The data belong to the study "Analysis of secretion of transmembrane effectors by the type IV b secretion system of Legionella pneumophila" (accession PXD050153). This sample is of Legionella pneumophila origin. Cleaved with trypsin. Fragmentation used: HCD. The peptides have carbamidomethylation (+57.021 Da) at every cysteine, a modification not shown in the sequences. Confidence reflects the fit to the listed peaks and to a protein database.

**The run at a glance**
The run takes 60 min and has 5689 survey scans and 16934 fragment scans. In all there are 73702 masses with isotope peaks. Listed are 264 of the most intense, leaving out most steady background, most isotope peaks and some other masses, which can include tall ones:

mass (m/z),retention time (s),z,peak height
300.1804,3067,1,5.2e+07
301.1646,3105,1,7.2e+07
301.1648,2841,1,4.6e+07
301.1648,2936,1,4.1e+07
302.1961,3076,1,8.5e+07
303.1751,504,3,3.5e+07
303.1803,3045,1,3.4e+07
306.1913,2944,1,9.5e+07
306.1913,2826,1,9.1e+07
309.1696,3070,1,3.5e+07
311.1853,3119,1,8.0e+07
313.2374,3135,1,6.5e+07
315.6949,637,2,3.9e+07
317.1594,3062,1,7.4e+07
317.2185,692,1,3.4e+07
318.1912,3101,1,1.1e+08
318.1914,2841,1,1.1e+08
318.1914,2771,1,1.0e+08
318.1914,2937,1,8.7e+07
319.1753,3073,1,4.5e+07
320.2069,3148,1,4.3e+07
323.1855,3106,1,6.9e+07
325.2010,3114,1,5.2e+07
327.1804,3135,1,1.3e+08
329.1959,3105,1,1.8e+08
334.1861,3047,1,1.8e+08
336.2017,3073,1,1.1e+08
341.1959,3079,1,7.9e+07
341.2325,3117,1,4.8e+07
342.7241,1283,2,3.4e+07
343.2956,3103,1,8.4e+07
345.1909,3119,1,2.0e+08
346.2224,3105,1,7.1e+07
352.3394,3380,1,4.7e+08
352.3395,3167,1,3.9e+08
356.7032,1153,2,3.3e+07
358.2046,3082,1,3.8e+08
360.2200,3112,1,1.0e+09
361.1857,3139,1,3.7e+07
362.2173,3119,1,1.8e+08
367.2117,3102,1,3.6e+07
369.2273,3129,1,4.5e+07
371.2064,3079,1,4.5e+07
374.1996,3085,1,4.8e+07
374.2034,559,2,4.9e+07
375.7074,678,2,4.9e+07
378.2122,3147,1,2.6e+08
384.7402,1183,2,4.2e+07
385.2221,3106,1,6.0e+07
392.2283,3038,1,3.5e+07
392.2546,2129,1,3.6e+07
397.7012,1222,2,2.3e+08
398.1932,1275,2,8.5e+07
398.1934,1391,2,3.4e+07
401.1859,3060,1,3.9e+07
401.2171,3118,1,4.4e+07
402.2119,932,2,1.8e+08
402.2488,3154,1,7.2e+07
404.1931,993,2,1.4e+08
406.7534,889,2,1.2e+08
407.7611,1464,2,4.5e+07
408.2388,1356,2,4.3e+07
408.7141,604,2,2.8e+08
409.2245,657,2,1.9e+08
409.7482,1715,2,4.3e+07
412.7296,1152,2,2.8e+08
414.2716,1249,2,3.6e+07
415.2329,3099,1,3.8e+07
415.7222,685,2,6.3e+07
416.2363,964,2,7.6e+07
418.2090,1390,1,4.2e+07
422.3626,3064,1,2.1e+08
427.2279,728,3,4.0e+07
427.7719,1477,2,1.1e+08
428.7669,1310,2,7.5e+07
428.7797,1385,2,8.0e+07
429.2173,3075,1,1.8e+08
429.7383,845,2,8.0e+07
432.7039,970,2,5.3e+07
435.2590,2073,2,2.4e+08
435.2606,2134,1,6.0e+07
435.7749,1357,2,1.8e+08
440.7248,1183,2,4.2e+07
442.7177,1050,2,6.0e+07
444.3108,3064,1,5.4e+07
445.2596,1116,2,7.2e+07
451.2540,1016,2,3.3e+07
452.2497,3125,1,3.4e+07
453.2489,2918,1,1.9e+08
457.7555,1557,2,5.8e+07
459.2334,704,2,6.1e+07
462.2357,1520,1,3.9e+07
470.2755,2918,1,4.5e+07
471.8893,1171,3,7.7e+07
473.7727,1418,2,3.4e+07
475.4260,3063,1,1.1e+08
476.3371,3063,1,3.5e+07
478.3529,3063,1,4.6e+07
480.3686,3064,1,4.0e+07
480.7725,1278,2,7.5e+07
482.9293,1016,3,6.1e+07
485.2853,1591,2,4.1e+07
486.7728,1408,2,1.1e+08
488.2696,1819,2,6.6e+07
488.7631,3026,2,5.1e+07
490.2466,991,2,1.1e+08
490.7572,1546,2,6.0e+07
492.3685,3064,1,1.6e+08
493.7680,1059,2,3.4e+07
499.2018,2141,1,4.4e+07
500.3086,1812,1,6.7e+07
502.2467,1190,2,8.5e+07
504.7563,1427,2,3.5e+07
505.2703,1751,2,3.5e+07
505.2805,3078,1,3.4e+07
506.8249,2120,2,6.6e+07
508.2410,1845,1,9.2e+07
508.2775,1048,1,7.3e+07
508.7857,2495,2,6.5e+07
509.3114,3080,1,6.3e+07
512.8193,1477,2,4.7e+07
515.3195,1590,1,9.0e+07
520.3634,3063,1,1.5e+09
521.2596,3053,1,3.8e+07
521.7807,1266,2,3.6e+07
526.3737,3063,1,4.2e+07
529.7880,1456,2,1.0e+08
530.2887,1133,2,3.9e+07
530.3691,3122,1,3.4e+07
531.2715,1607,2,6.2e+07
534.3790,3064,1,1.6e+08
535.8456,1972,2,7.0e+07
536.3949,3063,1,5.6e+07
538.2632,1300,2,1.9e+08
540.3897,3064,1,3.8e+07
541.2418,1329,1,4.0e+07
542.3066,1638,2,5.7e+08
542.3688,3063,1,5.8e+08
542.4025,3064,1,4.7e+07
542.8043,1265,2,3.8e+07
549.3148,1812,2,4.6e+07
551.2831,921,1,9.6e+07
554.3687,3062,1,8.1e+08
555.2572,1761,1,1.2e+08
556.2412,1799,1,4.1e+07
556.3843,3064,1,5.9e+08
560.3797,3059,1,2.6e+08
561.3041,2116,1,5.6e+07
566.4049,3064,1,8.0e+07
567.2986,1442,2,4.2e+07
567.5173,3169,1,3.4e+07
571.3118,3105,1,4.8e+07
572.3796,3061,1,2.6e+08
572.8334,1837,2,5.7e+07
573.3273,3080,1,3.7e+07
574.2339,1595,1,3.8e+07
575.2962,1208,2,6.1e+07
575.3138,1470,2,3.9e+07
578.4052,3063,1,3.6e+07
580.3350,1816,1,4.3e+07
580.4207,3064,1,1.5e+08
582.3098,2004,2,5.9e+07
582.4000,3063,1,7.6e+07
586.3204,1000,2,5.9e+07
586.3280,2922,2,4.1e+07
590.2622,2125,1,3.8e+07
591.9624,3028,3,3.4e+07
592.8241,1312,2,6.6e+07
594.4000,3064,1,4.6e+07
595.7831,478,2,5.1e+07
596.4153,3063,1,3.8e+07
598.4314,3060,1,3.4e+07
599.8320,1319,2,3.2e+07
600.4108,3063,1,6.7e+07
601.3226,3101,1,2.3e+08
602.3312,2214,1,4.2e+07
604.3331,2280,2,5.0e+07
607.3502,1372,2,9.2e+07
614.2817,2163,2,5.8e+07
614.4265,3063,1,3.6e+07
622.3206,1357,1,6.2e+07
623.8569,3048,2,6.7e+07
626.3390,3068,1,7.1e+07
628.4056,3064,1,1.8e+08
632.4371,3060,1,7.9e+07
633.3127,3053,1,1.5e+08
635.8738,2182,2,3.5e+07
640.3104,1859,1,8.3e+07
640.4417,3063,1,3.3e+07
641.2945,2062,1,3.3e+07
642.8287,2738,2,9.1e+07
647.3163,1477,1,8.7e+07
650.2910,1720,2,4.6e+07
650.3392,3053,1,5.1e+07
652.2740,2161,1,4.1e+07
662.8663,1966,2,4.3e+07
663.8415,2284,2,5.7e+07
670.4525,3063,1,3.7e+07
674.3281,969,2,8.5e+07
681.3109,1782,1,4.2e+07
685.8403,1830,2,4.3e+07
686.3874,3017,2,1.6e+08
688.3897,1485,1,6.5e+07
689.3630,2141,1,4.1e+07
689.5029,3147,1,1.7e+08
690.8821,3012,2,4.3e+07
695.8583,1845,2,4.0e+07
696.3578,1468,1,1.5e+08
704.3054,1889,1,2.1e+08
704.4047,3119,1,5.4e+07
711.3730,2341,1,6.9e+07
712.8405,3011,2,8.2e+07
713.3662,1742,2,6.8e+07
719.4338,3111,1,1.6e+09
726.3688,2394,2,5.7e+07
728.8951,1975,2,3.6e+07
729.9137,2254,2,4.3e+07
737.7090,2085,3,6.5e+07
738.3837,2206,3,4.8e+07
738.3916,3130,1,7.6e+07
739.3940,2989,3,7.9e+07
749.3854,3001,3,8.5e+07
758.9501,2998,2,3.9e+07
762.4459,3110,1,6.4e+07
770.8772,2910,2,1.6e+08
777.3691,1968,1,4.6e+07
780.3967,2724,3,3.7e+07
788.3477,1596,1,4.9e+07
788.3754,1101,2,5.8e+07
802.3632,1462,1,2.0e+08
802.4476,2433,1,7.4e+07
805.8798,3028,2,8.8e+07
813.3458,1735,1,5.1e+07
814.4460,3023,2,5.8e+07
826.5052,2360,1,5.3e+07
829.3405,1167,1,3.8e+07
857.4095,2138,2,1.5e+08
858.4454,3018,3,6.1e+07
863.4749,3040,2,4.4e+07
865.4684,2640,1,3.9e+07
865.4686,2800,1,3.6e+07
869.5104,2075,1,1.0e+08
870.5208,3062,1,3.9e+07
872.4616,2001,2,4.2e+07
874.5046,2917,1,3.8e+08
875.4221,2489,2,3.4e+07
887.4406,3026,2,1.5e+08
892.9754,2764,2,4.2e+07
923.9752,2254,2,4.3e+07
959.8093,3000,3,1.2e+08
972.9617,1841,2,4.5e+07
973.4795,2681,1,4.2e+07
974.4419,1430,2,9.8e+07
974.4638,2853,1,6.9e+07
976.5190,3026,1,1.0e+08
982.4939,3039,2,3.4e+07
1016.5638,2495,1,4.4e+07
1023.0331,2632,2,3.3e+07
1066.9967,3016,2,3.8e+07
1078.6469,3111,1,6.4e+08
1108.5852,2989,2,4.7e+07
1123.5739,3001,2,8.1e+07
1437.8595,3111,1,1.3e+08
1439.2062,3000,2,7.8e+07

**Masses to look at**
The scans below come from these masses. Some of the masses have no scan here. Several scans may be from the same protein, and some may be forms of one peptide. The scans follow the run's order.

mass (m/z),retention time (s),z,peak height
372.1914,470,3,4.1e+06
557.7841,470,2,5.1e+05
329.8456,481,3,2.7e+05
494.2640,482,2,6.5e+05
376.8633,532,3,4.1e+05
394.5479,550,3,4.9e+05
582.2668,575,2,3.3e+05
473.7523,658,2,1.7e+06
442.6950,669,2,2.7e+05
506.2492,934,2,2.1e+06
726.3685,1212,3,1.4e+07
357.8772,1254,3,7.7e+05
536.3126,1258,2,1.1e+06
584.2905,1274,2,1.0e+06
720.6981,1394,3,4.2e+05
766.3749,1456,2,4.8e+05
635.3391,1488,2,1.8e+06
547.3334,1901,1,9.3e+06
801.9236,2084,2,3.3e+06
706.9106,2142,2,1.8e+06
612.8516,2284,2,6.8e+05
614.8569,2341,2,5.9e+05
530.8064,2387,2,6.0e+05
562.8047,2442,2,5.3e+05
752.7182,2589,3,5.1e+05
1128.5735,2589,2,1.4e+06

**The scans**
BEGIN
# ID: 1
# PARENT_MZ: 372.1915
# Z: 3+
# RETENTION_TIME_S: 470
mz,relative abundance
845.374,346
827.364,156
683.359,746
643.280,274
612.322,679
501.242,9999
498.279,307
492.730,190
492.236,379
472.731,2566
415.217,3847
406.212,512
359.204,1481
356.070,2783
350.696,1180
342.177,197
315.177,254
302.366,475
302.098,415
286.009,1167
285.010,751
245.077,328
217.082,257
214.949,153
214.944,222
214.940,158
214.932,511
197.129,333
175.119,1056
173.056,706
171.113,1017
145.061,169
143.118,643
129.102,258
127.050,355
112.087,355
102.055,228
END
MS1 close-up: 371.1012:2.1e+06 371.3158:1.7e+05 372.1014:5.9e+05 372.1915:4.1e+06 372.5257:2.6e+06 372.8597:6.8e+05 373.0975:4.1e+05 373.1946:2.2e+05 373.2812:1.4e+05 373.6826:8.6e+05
Proposed sequence: LGDEANRPSR
Match probability: 0.99
Could also be: n/a
Peak annotations:
102.055,immonium E
112.087,immonium R-NH3
143.118,a2
145.061,int. GD-CO
171.113,b2
173.056,int. GD
175.119,y1
217.082,int. DE-CO
245.077,int. DE
302.098,int. GDE
315.177,y5++
342.177,y3-NH3
350.696,y6++
359.204,y3
406.212,y7-H2O++
415.217,y7++
472.731,y8++
492.236,y9-H2O++
492.730,y9-NH3++
498.279,y4-NH3
501.242,y9++
612.322,y5-NH3
683.359,y6-NH3

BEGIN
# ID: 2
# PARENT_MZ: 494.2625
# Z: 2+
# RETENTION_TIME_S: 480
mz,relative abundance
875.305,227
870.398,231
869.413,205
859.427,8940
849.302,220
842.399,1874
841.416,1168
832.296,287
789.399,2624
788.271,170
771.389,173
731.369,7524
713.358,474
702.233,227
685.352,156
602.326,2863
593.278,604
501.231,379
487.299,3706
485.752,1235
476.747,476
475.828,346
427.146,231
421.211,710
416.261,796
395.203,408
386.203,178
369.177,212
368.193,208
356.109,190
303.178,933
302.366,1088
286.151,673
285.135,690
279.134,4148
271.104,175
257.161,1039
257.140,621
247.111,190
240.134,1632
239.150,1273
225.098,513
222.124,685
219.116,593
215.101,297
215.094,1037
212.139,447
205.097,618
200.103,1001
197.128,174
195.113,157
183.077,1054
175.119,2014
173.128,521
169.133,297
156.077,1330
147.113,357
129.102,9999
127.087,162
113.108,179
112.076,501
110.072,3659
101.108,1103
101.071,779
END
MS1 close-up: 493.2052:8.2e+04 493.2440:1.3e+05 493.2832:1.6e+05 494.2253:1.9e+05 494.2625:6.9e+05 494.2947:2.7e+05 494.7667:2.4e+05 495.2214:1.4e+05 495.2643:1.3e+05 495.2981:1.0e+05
Proposed sequence: KQEDALQR
Match probability: 0.90
Could also be: n/a
Peak annotations:
101.071,immonium Q
101.108,a1
175.119,y1
239.150,b2-H2O
240.134,b2-NH3
257.161,b2
286.151,y2-NH3
303.178,y2
368.193,b3-H2O
369.177,b3-NH3
386.203,b3
416.261,y3
421.211,y7-H2O++
485.752,parent-NH3++
487.299,y4
501.231,b4
602.326,y5
685.352,b6
713.358,y6-H2O
731.369,y6
841.416,y7-H2O
842.399,y7-NH3
859.427,y7

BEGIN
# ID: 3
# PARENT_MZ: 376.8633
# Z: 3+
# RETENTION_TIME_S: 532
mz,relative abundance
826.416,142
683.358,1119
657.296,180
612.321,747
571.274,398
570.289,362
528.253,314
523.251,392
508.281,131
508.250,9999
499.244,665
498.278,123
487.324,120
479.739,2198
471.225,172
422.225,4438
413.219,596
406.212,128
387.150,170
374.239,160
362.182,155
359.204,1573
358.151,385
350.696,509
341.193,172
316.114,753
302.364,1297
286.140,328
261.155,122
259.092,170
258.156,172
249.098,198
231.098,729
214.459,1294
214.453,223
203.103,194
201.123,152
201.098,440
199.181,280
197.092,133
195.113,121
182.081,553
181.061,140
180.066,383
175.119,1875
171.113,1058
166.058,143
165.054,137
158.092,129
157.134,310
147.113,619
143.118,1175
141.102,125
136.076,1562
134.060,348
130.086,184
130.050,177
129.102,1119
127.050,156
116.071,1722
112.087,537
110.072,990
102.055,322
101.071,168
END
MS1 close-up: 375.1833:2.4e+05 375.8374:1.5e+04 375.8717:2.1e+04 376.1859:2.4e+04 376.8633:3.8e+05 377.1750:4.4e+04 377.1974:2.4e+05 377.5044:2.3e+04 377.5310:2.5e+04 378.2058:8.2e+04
Compared with scan 1, this peptide measures about 14.02 Da heavier. Shared peaks include scan 1's b2, y1, y3 and y6++. Shifted by that mass, divided by the ion's charge: scan 1's y7++ to 422.225, y8++ to 479.739, y9++ to 508.250.
Proposed sequence: LGDE(+14.02)ANRPSR
Match probability: 0.90
Could also be: n/a
Peak annotations:
112.087,immonium R-NH3
143.118,a2
158.092,y1-NH3
171.113,b2
175.119,y1
231.098,int. DE(+14.02)-CO
258.156,y4++
259.092,int. DE(+14.02)
286.140,b3
316.114,int. GDE(+14.02)
341.193,y3-H2O
350.696,y6++
359.204,y3
387.150,int. GDE(+14.02)A
413.219,y7-H2O++
422.225,y7++
471.225,y8-NH3++
479.739,y8++
498.278,y4-NH3
499.244,y9-H2O++
508.250,y9++
612.321,y5-NH3
683.358,y6-NH3
826.416,y7-NH3

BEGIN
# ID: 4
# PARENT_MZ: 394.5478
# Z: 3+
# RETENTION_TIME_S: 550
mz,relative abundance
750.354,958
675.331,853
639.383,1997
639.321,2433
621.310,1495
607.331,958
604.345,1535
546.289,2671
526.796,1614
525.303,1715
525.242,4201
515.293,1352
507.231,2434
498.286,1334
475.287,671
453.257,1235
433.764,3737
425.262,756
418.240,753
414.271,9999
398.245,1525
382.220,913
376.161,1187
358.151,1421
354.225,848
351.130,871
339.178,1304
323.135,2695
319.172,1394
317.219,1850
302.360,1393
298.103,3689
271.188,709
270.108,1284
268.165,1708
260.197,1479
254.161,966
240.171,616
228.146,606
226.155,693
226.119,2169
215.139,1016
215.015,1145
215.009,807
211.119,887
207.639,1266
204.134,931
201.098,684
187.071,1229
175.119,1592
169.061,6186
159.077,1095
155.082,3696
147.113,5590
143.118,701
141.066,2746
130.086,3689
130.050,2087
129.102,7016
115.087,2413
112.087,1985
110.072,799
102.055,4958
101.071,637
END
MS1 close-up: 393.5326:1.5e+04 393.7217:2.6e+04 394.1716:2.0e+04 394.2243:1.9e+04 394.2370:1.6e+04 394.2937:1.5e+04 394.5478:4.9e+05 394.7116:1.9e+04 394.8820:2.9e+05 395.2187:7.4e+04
Proposed sequence: EGEARPQPGIK
Match probability: 0.99
Could also be: n/a
Peak annotations:
101.071,immonium Q
102.055,a1
112.087,immonium R-NH3
129.102,y1-H2O
130.086,y1-NH3
147.113,y1
155.082,int. PG
159.077,a2
169.061,b2-H2O
187.071,b2
207.639,y4++
226.119,int. PQ
228.146,int. AR
254.161,int. RP
260.197,y2
268.165,int. PGI
298.103,b3-H2O
317.219,y3
382.220,int. RPQ
398.245,y7++
414.271,y4
433.764,y8++
453.257,int. ARPQ
498.286,y9++
525.242,b5-H2O
525.303,y5-NH3
526.796,y10++
639.383,y6
750.354,b7-H2O

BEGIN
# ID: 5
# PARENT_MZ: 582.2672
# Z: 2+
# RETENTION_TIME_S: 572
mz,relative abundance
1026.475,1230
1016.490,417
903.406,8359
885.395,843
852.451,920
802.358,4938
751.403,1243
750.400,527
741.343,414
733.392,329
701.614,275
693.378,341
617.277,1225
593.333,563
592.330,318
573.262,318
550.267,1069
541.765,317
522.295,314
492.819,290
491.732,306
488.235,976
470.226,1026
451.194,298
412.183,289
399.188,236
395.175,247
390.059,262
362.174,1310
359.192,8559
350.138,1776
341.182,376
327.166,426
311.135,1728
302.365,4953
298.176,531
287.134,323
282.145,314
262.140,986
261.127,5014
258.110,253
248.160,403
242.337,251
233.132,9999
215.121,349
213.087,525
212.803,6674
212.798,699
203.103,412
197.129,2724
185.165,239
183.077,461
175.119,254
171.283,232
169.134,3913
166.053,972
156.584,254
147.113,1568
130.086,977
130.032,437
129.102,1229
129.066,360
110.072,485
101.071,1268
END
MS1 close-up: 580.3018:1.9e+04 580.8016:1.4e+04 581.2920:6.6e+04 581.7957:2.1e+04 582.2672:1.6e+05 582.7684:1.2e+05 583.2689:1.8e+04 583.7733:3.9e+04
Proposed sequence: M(+15.99)LTGQEEPDK
Match probability: 0.99
Could also be: n/a
Peak annotations:
101.071,immonium Q
129.102,y1-H2O
130.086,y1-NH3
147.113,y1
197.129,b2-CH4SO
213.087,int. PD
233.132,a2
258.110,int. QE
261.127,b2
262.140,y2
287.134,int. TGQ
298.176,b3-CH4SO
341.182,y3-H2O
359.192,y3
362.174,b3
470.226,y4-H2O
488.235,y4
550.267,parent-CH4SO++
573.262,parent-H2O++
617.277,y5
741.343,b7-CH4SO
802.358,y7
885.395,y8-H2O
903.406,y8
1016.490,y9

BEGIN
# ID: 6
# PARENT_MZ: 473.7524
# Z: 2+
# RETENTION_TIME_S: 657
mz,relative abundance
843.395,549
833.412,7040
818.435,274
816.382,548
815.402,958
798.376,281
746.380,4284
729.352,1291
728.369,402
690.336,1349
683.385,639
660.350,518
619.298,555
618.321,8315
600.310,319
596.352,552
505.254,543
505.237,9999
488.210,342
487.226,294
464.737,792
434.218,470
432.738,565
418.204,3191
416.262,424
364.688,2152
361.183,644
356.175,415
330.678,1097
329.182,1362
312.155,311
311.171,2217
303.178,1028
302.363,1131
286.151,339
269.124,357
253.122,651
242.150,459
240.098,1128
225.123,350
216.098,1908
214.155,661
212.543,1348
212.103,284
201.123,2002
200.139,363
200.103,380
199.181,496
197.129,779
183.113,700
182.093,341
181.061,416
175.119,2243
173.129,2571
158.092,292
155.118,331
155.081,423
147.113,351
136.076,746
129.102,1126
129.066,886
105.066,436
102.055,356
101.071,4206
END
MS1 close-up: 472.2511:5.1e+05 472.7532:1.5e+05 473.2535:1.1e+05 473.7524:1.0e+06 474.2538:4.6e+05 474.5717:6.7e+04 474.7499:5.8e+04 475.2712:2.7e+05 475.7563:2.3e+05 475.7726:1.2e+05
Proposed sequence: ISQLSGGER
Match probability: 0.99
Could also be: n/a
Peak annotations:
101.071,immonium Q
102.055,immonium E
158.092,y1-NH3
173.129,a2
175.119,y1
183.113,b2-H2O
201.123,b2
214.155,int. QL-CO
216.098,int. SQ
242.150,int. QL
253.122,y5++
286.151,y2-H2O
311.171,b3-H2O
312.155,b3-NH3
329.182,b3
361.183,y3
364.688,y7-H2O++
418.204,y4
487.226,y5-H2O
488.210,y5-NH3
505.237,y5
600.310,y6-H2O
618.321,y6
728.369,y7-H2O
729.352,y7-NH3
746.380,y7
815.402,y8-H2O
816.382,y8-NH3
833.412,y8

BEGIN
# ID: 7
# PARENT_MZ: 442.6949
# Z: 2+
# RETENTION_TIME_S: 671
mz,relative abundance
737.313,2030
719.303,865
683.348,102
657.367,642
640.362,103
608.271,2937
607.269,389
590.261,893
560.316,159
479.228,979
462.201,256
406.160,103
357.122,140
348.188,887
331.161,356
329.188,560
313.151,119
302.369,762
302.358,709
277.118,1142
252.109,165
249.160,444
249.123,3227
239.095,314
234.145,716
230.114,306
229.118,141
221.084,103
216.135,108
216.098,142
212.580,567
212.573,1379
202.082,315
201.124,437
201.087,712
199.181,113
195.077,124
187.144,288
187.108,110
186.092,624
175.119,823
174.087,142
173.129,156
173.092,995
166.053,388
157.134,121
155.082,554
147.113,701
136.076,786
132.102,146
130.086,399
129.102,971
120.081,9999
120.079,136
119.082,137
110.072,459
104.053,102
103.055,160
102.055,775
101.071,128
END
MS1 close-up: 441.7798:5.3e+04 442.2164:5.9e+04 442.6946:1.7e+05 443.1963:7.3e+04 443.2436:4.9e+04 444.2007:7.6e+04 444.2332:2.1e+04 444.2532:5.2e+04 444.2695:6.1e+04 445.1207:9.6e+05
Proposed sequence: FEEMNSK
Match probability: 0.99
Could also be: n/a
Peak annotations:
102.055,immonium E
104.053,immonium M
120.081,immonium F
129.102,y1-H2O
130.086,y1-NH3
147.113,y1
174.087,int. NS-CO
202.082,int. NS
216.135,y2-H2O
234.145,y2
249.123,a2
277.118,b2
331.161,y3-NH3
348.188,y3
406.160,b3
462.201,y4-NH3
479.228,y4
590.261,y5-H2O
608.271,y5
719.303,y6-H2O
737.313,y6

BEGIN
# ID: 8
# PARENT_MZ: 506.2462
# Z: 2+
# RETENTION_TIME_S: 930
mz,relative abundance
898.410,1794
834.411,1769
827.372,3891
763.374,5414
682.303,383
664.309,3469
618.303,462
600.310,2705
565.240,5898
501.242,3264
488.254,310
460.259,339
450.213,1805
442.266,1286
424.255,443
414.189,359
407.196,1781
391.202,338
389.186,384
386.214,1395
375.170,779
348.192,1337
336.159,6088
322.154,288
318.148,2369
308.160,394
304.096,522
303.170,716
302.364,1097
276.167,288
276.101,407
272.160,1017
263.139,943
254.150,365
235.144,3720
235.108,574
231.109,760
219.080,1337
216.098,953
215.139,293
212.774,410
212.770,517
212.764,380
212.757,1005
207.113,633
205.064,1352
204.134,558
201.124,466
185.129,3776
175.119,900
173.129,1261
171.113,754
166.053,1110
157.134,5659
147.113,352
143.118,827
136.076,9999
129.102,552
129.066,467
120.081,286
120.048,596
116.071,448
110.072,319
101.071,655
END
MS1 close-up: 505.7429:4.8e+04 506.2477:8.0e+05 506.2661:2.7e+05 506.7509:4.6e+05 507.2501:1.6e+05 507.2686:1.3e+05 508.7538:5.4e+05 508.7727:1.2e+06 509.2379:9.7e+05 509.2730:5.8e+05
Proposed sequence: LAYVDQM(+15.99)R
Match probability: 0.90
Could also be: n/a
Peak annotations:
101.071,immonium Q
136.076,immonium Y
157.134,a2
175.119,y1
185.129,b2
207.113,int. AY-CO
235.108,int. AY
235.144,int. YV-CO
263.139,int. YV
276.101,int. QM(+15.99)
322.154,y2
348.192,b3
386.214,y3-CH4SO
414.189,y6++
450.213,y3
501.242,y4-CH4SO
565.240,y4
600.310,y5-CH4SO
664.309,y5
763.374,y6-CH4SO
827.372,y6
834.411,y7-CH4SO
898.410,y7

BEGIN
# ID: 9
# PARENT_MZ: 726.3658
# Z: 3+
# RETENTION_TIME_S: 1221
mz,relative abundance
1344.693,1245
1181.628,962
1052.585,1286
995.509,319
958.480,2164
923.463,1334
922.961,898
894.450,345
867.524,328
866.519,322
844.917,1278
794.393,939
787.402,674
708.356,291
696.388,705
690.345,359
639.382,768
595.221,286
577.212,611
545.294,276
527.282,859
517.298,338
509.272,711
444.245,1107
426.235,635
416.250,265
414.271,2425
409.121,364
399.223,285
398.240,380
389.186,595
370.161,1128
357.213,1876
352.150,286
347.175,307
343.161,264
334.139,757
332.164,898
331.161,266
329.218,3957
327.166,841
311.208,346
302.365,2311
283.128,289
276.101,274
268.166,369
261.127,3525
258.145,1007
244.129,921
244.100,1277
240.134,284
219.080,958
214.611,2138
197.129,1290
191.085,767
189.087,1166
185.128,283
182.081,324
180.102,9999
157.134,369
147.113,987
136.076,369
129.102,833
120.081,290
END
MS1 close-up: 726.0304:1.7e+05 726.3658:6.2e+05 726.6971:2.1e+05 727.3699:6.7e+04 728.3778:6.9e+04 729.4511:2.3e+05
Proposed sequence: IM(+15.99)AGVDTQYEGEARPQPGIK picked at isotope +1
Match probability: 0.99
Could also be: n/a
Peak annotations:
129.102,y1-H2O
136.076,immonium Y
147.113,y1
197.129,b2-CH4SO
261.127,b2
268.166,b3-CH4SO
276.101,int. M(+15.99)AG
332.164,b3
343.161,int. AGVD
389.186,b4
414.271,y4
639.382,y6
787.402,y14++
844.917,y15++
866.519,y8
867.524,y8 iso1
894.450,y16++
922.961,y17++
923.463,y17++ iso1
958.480,y18++
1052.585,y10
1181.628,y11
1344.693,y12

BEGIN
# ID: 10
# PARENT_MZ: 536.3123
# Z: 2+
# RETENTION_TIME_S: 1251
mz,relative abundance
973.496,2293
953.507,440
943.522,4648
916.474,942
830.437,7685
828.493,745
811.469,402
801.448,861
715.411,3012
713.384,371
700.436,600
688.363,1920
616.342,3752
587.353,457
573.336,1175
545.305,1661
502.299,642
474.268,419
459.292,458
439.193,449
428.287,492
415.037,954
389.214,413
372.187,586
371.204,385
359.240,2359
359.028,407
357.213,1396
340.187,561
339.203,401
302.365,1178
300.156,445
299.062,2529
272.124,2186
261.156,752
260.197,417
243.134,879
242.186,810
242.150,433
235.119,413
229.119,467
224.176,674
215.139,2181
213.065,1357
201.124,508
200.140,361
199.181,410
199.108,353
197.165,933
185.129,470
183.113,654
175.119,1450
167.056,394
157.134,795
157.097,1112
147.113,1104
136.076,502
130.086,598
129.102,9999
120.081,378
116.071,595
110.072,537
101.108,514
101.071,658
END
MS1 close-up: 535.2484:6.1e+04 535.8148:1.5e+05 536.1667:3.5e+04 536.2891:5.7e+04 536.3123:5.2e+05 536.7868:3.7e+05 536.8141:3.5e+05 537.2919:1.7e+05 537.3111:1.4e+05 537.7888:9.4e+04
Proposed sequence: KLDVAADALR
Match probability: 0.99
Could also be: n/a
Peak annotations:
101.108,a1
175.119,y1
224.176,b2-H2O
242.150,int. VAA
242.186,b2
300.156,int. DAL
339.203,b3-H2O
340.187,b3-NH3
357.213,b3
359.240,y3
474.268,y4
545.305,y5
616.342,y6
713.384,b7
715.411,y7
830.437,y8
943.522,y9

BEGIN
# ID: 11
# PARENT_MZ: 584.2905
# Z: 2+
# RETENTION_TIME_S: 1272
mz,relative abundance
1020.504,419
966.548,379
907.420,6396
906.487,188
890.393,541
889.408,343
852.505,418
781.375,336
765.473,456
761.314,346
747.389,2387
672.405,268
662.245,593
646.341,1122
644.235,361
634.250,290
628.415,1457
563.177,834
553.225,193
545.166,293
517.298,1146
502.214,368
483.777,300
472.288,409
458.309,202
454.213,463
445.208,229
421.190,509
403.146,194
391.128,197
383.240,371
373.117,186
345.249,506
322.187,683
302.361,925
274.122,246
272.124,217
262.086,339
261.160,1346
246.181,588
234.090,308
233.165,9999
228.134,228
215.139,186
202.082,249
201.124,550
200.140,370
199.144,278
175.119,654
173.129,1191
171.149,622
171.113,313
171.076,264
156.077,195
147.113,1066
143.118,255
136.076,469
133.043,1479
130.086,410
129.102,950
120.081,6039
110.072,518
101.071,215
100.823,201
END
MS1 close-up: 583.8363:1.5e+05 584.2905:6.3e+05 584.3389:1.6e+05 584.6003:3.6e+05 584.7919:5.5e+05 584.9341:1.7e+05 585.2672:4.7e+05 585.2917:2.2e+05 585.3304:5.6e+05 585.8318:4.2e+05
Proposed sequence: FICTEGDVVK
Match probability: 0.99
Could also be: n/a
Peak annotations:
120.081,immonium F
129.102,y1-H2O
130.086,y1-NH3
133.043,immonium C(cam)
147.113,y1
171.149,int. VV-CO
199.144,int. VV
233.165,a2
234.090,int. CT-CO
246.181,y2
261.160,b2
262.086,int. CT
272.124,int. GDV
274.122,int. IC
345.249,y3
373.117,int. CTE-H2O
391.128,int. CTE
403.146,int. TEGD
421.190,b3
445.208,y8-H2O++
454.213,y8++
517.298,y5
646.341,y6
747.389,y7
889.408,y8-H2O
890.393,y8-NH3
907.420,y8
1020.504,y9

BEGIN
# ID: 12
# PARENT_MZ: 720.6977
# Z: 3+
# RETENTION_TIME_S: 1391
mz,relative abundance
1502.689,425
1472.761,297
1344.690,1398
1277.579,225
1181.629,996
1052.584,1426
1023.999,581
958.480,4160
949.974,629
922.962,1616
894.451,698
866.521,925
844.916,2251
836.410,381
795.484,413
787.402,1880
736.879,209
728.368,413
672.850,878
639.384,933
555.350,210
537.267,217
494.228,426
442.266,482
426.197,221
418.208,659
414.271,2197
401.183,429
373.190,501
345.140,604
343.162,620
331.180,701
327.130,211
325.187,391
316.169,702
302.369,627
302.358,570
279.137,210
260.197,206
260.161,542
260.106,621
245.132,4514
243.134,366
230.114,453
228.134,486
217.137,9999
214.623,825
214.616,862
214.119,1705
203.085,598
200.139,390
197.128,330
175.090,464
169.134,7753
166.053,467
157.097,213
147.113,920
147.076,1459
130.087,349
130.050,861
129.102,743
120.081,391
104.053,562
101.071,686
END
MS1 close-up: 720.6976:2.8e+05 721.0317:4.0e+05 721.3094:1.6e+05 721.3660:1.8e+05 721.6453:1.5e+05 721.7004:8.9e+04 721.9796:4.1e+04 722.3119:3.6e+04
Compared with scan 4, this peptide measures about 978.45 Da heavier. The peaks in common include that scan's y1, y2, y4 and y6.
Proposed sequence: IMAGVDTQYEGEARPQPGIK
Match probability: 0.99
Could also be: n/a
Peak annotations:
101.071,immonium Q
104.053,immonium M
129.102,y1-H2O
130.087,y1-NH3
147.113,y1
157.097,int. GV
175.090,int. MA-CO
203.085,int. MA
217.137,a2
228.134,int. AGV
230.114,int. TQ
245.132,b2
260.106,int. MAG
260.197,y2
316.169,b3
327.130,int. DTQ-H2O
343.162,int. AGVD
345.140,int. DTQ
373.190,b4
414.271,y4
639.384,y6
672.850,y12++
728.368,y13-NH3++
736.879,y13++
787.402,y14++
795.484,y7
836.410,y15-NH3++
844.916,y15++
866.521,y8
894.451,y16++
922.962,y17++
949.974,y18-NH3++
958.480,y18++
1023.999,y19++
1052.584,y10
1181.629,y11
1344.690,y12
1472.761,y13

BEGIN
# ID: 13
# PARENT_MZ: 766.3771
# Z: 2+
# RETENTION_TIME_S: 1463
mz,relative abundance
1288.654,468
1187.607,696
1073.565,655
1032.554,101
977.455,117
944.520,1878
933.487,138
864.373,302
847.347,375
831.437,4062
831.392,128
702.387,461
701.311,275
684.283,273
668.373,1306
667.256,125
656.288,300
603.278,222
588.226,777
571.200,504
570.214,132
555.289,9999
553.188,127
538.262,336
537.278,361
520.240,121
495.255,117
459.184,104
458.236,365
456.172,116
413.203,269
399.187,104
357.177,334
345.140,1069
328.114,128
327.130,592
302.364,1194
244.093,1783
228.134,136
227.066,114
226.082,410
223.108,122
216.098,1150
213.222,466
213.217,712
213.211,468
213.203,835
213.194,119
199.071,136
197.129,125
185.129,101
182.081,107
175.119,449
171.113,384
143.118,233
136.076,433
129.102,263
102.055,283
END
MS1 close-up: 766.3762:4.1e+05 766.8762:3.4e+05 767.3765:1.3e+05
Proposed sequence: NETNEIYIPPGER
Match probability: 0.99
Could also be: n/a
Peak annotations:
102.055,immonium E
136.076,immonium Y
175.119,y1
216.098,a2
226.082,b2-H2O
227.066,b2-NH3
244.093,b2
327.130,b3-H2O
328.114,b3-NH3
345.140,b3
357.177,int. NEI
458.236,y4
459.184,b4
520.240,int. NEIY
538.262,y5-NH3
555.289,y5
570.214,b5-H2O
571.200,b5-NH3
588.226,b5
668.373,y6
684.283,b6-NH3
701.311,b6
831.437,y7
847.347,b7-NH3
864.373,b7
944.520,y8
977.455,b8
1073.565,y9
1187.607,y10
1288.654,y11

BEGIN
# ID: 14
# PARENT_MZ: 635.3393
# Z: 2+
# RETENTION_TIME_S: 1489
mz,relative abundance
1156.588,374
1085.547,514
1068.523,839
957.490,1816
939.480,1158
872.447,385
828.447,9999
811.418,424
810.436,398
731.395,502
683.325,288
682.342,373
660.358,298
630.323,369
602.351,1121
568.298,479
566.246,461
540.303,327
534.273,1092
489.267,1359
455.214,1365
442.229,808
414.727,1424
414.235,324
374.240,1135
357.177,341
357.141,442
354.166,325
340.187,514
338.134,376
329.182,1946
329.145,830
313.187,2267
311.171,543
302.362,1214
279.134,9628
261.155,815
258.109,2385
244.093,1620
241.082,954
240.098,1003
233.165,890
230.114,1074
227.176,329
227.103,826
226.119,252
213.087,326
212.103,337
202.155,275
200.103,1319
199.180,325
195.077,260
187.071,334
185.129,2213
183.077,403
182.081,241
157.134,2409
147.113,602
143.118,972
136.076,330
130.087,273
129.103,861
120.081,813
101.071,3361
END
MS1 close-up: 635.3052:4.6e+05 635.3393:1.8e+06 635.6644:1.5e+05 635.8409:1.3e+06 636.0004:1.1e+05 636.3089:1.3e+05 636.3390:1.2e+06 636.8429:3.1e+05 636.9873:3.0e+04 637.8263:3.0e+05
Proposed sequence: LAQEPELDLNK
Match probability: 0.99
Could also be: n/a
Peak annotations:
101.071,immonium Q
129.103,y1-H2O
130.087,y1-NH3
147.113,y1
157.134,a2
185.129,b2
200.103,int. AQ
227.103,int. EP
230.114,int. QE-CO
240.098,int. QE-H2O
258.109,int. QE
261.155,y2
313.187,b3
329.145,int. AQE
340.187,int. PEL
374.240,y3
414.235,a4
414.727,y7++
442.229,b4
455.214,int. PELD
489.267,y4
534.273,y9-H2O++
568.298,int. PELDL
602.351,y5
682.342,int. PELDLN
731.395,y6
810.436,y7-H2O
811.418,y7-NH3
828.447,y7
939.480,y8-H2O
957.490,y8
1068.523,y9-NH3
1085.547,y9
1156.588,y10

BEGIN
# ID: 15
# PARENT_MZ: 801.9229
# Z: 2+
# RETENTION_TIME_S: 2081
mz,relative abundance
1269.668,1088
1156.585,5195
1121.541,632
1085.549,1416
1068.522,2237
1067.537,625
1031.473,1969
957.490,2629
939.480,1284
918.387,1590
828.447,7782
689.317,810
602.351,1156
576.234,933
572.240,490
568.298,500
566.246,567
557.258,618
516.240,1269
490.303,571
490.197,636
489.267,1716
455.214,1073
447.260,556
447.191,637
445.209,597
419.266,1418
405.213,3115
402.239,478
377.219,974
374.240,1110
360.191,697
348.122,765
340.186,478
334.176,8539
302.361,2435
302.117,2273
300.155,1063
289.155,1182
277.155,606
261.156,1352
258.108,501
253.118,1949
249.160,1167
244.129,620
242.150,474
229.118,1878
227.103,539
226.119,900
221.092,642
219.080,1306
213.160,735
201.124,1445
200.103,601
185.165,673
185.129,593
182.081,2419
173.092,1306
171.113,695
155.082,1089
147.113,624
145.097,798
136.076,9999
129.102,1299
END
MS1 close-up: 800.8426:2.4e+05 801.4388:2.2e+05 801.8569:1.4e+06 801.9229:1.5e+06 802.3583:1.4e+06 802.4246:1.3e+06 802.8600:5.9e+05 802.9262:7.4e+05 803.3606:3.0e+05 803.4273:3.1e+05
Compared with scan 14, the neutral mass is about 333.17 Da heavier. Shared peaks include scan 14's y2, y3, y4, y5, y7, y8, y9 and y10.
Proposed sequence: IGYLAQEPELDLNK
Match probability: 0.99
Could also be: n/a
Peak annotations:
129.102,y1-H2O
136.076,immonium Y
147.113,y1
171.113,b2
185.129,int. LA
200.103,int. AQ
201.124,int. LD-CO
221.092,int. GY
227.103,int. EP
229.118,int. LD
244.129,y2-NH3
249.160,int. YL-CO
258.108,int. QE
261.156,y2
277.155,int. YL
334.176,b3
340.186,int. PEL
374.240,y3
405.213,int. GYLA
419.266,a4
447.260,b4
455.214,int. PELD
489.267,y4
568.298,int. PELDL
602.351,y5
828.447,y7
939.480,y8-H2O
957.490,y8
1067.537,y9-H2O
1068.522,y9-NH3
1085.549,y9
1156.585,y10
1269.668,y11

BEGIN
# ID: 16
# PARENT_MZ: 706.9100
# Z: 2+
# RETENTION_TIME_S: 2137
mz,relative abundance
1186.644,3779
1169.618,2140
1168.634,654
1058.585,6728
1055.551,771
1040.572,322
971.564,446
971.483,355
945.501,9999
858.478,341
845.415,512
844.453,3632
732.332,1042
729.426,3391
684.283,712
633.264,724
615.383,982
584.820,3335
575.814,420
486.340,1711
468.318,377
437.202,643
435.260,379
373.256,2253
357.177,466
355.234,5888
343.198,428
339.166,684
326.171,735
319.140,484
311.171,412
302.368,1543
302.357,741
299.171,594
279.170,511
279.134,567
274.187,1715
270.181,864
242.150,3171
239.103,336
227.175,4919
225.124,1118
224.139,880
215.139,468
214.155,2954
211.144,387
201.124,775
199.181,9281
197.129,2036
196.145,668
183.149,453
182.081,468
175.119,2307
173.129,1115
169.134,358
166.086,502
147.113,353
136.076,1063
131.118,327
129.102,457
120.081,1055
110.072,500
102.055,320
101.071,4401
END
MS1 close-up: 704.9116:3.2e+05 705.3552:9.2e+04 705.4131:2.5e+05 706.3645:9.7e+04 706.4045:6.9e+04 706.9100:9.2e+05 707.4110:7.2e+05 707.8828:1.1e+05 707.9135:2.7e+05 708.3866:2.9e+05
Proposed sequence: LIQLTDNEIVVR
Match probability: 0.99
Could also be: n/a
Peak annotations:
101.071,immonium Q
102.055,immonium E
175.119,y1
197.129,int. LT-H2O
199.181,a2
214.155,int. IQ-CO
215.139,int. LT
227.175,b2
242.150,int. IQ
274.187,y2
339.166,int. NEI-H2O
343.198,int. QLT
355.234,b3
357.177,int. NEI
373.256,y3
468.318,b4
486.340,y4
584.820,y10-H2O++
615.383,y5
729.426,y6
844.453,y7
945.501,y8
1040.572,b9
1058.585,y9
1168.634,y10-H2O
1169.618,y10-NH3
1186.644,y10

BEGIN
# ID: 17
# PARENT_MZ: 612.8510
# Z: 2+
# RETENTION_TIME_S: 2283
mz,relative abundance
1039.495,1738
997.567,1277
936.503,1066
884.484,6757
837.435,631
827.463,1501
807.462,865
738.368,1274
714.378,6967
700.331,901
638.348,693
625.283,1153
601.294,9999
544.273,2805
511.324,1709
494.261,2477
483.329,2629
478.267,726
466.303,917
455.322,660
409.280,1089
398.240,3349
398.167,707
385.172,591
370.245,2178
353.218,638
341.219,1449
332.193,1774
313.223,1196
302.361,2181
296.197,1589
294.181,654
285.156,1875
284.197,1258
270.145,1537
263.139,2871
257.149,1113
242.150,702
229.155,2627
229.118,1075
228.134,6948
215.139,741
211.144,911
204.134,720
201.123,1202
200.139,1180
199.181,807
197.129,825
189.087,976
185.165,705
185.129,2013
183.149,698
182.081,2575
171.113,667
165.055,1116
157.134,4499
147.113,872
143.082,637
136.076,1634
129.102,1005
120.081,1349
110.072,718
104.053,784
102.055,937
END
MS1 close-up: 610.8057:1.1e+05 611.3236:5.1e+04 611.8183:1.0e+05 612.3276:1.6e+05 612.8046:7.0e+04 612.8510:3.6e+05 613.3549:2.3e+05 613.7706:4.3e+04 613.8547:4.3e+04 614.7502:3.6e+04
Proposed sequence: GGILGIIGPN(+0.98)GAGK
Match probability: 0.98
Could also be: n/a
Peak annotations:
129.102,y1-H2O
147.113,y1
171.113,int. GI
200.139,a3
204.134,y2
228.134,b3
284.197,int. GIL
313.223,a4
332.193,y4
341.219,b4
370.245,a5
398.167,int. PN(+0.98)GAG
398.240,b5
483.329,a6
511.324,b6
544.273,y6
601.294,y7
714.378,y8
827.463,y9
884.484,y10
997.567,y11

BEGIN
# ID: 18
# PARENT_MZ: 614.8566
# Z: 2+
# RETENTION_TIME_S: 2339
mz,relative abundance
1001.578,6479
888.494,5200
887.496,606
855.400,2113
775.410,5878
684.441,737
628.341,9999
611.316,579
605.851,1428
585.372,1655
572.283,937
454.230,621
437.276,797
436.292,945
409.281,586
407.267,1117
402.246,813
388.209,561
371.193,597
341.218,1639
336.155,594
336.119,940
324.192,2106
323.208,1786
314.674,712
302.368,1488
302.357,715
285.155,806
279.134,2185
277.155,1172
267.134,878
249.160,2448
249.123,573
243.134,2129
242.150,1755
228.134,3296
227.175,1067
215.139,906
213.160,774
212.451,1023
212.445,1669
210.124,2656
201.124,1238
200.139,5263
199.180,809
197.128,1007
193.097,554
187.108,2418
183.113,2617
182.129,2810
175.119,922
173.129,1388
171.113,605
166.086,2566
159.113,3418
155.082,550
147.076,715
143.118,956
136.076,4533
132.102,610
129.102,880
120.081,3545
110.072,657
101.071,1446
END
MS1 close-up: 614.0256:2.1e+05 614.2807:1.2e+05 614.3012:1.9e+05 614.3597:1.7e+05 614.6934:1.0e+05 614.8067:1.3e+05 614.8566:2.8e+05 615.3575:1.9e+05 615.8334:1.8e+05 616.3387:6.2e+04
Proposed sequence: QVILFPENLR
Match probability: 0.99
Could also be: n/a
Peak annotations:
101.071,a1
120.081,immonium F
175.119,y1
199.180,int. IL-CO
200.139,a2
210.124,b2-H2O
213.160,int. VI
227.175,int. IL
228.134,b2
314.674,y5++
323.208,b3-H2O
324.192,b3-NH3
341.218,b3
388.209,y6++
402.246,y3
436.292,b4-H2O
437.276,b4-NH3
454.230,int. PENL
605.851,parent-H2O++
611.316,y5-NH3
628.341,y5
775.410,y6
888.494,y7
1001.578,y8

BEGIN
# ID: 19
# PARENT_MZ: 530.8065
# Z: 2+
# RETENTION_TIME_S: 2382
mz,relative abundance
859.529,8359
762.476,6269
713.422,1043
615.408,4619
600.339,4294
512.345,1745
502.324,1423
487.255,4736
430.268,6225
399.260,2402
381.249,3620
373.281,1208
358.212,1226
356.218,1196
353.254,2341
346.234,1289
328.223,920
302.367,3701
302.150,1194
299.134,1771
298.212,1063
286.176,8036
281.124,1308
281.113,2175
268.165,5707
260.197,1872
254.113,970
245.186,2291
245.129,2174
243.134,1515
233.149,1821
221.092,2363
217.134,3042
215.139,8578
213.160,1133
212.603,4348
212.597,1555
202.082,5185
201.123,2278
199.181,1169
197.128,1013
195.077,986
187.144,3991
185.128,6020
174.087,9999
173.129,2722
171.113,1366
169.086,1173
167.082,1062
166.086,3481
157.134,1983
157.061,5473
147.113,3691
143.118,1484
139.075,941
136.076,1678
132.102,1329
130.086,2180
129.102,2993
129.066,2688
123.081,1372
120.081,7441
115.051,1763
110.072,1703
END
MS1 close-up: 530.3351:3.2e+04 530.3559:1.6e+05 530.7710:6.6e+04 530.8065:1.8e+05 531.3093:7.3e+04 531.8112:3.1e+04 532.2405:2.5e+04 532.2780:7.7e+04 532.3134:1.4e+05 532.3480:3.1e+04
Proposed sequence: NSPFLEIIK
Match probability: 0.99
Could also be: n/a
Peak annotations:
120.081,immonium F
129.102,y1-H2O
130.086,y1-NH3
147.113,y1
174.087,a2
202.082,b2
260.197,y2
281.124,b3-H2O
299.134,b3
356.218,int. LEI
358.212,int. PFL
373.281,y3
430.268,y7++
487.255,int. PFLE
502.324,y4
600.339,int. PFLEI
615.408,y5
713.422,int. PFLEII
762.476,y6
859.529,y7

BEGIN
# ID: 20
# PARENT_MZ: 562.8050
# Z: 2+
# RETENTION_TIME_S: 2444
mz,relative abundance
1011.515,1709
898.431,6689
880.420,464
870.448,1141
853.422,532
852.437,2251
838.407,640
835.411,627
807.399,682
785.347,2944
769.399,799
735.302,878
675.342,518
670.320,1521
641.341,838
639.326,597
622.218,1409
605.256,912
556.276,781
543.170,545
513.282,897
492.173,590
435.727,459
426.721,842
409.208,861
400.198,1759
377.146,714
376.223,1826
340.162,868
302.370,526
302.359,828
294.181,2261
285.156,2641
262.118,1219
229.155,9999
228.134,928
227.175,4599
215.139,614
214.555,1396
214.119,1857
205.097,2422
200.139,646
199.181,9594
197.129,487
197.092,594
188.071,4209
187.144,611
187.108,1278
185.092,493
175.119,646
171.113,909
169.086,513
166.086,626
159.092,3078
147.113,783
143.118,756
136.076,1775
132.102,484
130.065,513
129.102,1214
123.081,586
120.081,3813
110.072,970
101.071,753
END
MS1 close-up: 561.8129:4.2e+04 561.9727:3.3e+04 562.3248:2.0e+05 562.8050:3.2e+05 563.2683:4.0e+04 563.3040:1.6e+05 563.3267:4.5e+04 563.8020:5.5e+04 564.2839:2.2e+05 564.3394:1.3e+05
Proposed sequence: ILIDNFDFK
Match probability: 0.99
Could also be: n/a
Peak annotations:
120.081,immonium F
129.102,y1-H2O
147.113,y1
199.181,a2
227.175,b2
294.181,y2
377.146,int. DNF
409.208,y3
492.173,int. DNFD
556.276,y4
670.320,y5
785.347,y6
880.420,y7-H2O
898.431,y7
1011.515,y8

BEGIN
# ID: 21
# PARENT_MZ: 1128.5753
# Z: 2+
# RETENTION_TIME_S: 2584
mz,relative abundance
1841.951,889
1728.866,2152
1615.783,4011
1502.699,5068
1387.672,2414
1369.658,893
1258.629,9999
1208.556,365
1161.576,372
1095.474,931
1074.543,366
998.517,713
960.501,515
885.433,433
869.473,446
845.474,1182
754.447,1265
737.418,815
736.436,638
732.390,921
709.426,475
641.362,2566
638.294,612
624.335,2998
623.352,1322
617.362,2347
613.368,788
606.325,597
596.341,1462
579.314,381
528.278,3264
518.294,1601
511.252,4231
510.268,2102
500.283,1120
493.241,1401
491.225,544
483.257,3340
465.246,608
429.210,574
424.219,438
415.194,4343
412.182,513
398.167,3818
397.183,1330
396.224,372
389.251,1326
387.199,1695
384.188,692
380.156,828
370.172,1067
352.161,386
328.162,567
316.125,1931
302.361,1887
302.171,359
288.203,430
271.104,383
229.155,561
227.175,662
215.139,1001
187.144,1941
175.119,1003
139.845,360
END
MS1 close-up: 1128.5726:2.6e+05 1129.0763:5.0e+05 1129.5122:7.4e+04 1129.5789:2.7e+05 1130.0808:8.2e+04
Proposed sequence: SGGNVLLLDEPSNDLDVETLR
Match probability: 0.99
Could also be: n/a
Peak annotations:
175.119,y1
187.144,int. TL-CO
215.139,int. TL
227.175,int. LL
288.203,y2
316.125,b4
328.162,int. GGNV
387.199,a5
389.251,y3
397.183,b5-H2O
398.167,b5-NH3
415.194,b5
500.283,y4-H2O
510.268,b6-H2O
511.252,b6-NH3
518.294,y4
528.278,b6
613.368,a7
617.362,y5
623.352,b7-H2O
624.335,b7-NH3
641.362,b7
732.390,y6
736.436,b8-H2O
737.418,b8-NH3
754.447,b8
845.474,y7
869.473,b9
960.501,y8
998.517,b10
1074.543,y9
1161.576,y10
1258.629,y11
1369.658,y12-H2O
1387.672,y12
1502.699,y13
1615.783,y14
1728.866,y15
1841.951,y16

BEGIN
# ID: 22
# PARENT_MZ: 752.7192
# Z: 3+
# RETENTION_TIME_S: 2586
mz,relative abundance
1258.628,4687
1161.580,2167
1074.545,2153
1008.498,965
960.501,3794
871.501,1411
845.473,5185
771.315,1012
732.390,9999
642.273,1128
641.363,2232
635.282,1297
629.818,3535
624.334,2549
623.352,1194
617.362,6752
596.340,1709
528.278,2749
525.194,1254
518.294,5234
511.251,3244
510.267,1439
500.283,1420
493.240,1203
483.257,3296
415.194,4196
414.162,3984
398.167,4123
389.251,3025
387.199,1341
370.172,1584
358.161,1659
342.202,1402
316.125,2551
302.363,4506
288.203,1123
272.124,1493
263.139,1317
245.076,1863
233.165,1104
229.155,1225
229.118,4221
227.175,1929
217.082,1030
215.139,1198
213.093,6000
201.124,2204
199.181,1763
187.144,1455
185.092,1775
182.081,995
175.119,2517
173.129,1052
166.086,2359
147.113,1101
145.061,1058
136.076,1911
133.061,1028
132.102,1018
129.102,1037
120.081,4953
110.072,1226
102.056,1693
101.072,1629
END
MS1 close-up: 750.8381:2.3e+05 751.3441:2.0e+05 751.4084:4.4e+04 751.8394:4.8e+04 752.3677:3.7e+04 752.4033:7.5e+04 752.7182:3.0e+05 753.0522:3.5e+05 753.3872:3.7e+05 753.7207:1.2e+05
Same neutral mass as scan 21, in a different charge state and at about the same time. Recurring here: that scan's y4, y5, y6, y7, y8, y9, y10 and y11.
Proposed sequence: SGGNVLLLDEPSNDLDVETLR
Match probability: 0.99
Could also be: n/a
Peak annotations:
102.056,immonium E
145.061,b2
175.119,y1
185.092,int. PS
187.144,int. TL-CO
199.181,int. LL-CO
201.124,int. LD-CO
215.139,int. TL
217.082,int. DE-CO
227.175,int. LL
229.118,int. LD
245.076,int. DE
288.203,y2
316.125,b4
342.202,int. LLD
358.161,int. LDE
387.199,a5
389.251,y3
398.167,b5-NH3
414.162,int. PSND
415.194,b5
500.283,y4-H2O
510.267,b6-H2O
511.251,b6-NH3
518.294,y4
528.278,b6
617.362,y5
623.352,b7-H2O
624.334,b7-NH3
629.818,y11++
641.363,b7
642.273,int. PSNDLD
732.390,y6
845.473,y7
960.501,y8
1074.545,y9
1161.580,y10
1258.628,y11

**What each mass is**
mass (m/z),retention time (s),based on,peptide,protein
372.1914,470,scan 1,LGDEANRPSR,ettA
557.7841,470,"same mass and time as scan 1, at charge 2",LGDEANRPSR,ettA
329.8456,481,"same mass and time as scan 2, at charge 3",KQEDALQR,ettA
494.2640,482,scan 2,KQEDALQR,ettA
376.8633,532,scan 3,LGDE(+14.02)ANRPSR,ettA
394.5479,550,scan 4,EGEARPQPGIK,ettA
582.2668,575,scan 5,M(+15.99)LTGQEEPDK,ettA
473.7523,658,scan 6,ISQLSGGER,ettA
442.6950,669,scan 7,FEEMNSK,ettA
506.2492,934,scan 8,LAYVDQM(+15.99)R,ettA
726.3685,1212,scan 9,IM(+15.99)AGVDTQYEGEARPQPGIK picked at isotope +1,ettA
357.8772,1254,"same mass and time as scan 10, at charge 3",KLDVAADALR,ettA
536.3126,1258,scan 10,KLDVAADALR,ettA
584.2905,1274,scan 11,FICTEGDVVK,DUF4442 domain-containing protein (A0AAN5TAH2)
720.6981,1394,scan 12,IMAGVDTQYEGEARPQPGIK,ettA
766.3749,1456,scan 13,NETNEIYIPPGER,ettA
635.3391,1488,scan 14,LAQEPELDLNK,ettA
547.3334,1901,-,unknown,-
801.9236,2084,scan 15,IGYLAQEPELDLNK,ettA
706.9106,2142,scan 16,LIQLTDNEIVVR,DUF4442 domain-containing protein (A0AAN5TAH2)
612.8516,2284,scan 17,GGILGIIGPN(+0.98)GAGK,ettA
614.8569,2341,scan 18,QVILFPENLR,Uncharacterized protein (A0A2S6F1K3)
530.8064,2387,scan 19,NSPFLEIIK,Uncharacterized protein (A0A2S6F1K3)
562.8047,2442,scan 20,ILIDNFDFK,ettA
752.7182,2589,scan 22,SGGNVLLLDEPSNDLDVETLR,ettA
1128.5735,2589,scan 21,SGGNVLLLDEPSNDLDVETLR,ettA

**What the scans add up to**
- Scans 1, 2, 3, 4, 5, 6, 7, 8, 9, 10, 12, 13, 14, 15, 17, 20, 21 and 22: 15 peptides of Energy-dependent translational throttle protein EttA (ettA, Q5ZXM8). These scans cover residues 51-84, 145-154, 262-269, 296-302, 308-320, 339-347, 351-364, 370-379, 390-397, 444-452, 463-483 and 540-549 of its 557 residues.
- Scans 11 and 16: 2 peptides of DUF4442 domain-containing protein (JBK99_08360, A0AAN5TAH2). These scans cover residues 29-40 and 103-112 of its 157 residues.
- Scans 18 and 19: 2 peptides of Uncharacterized protein (C3928_04585, A0A2S6F1K3). These scans cover residues 54-62 and 302-311 of its 382 residues.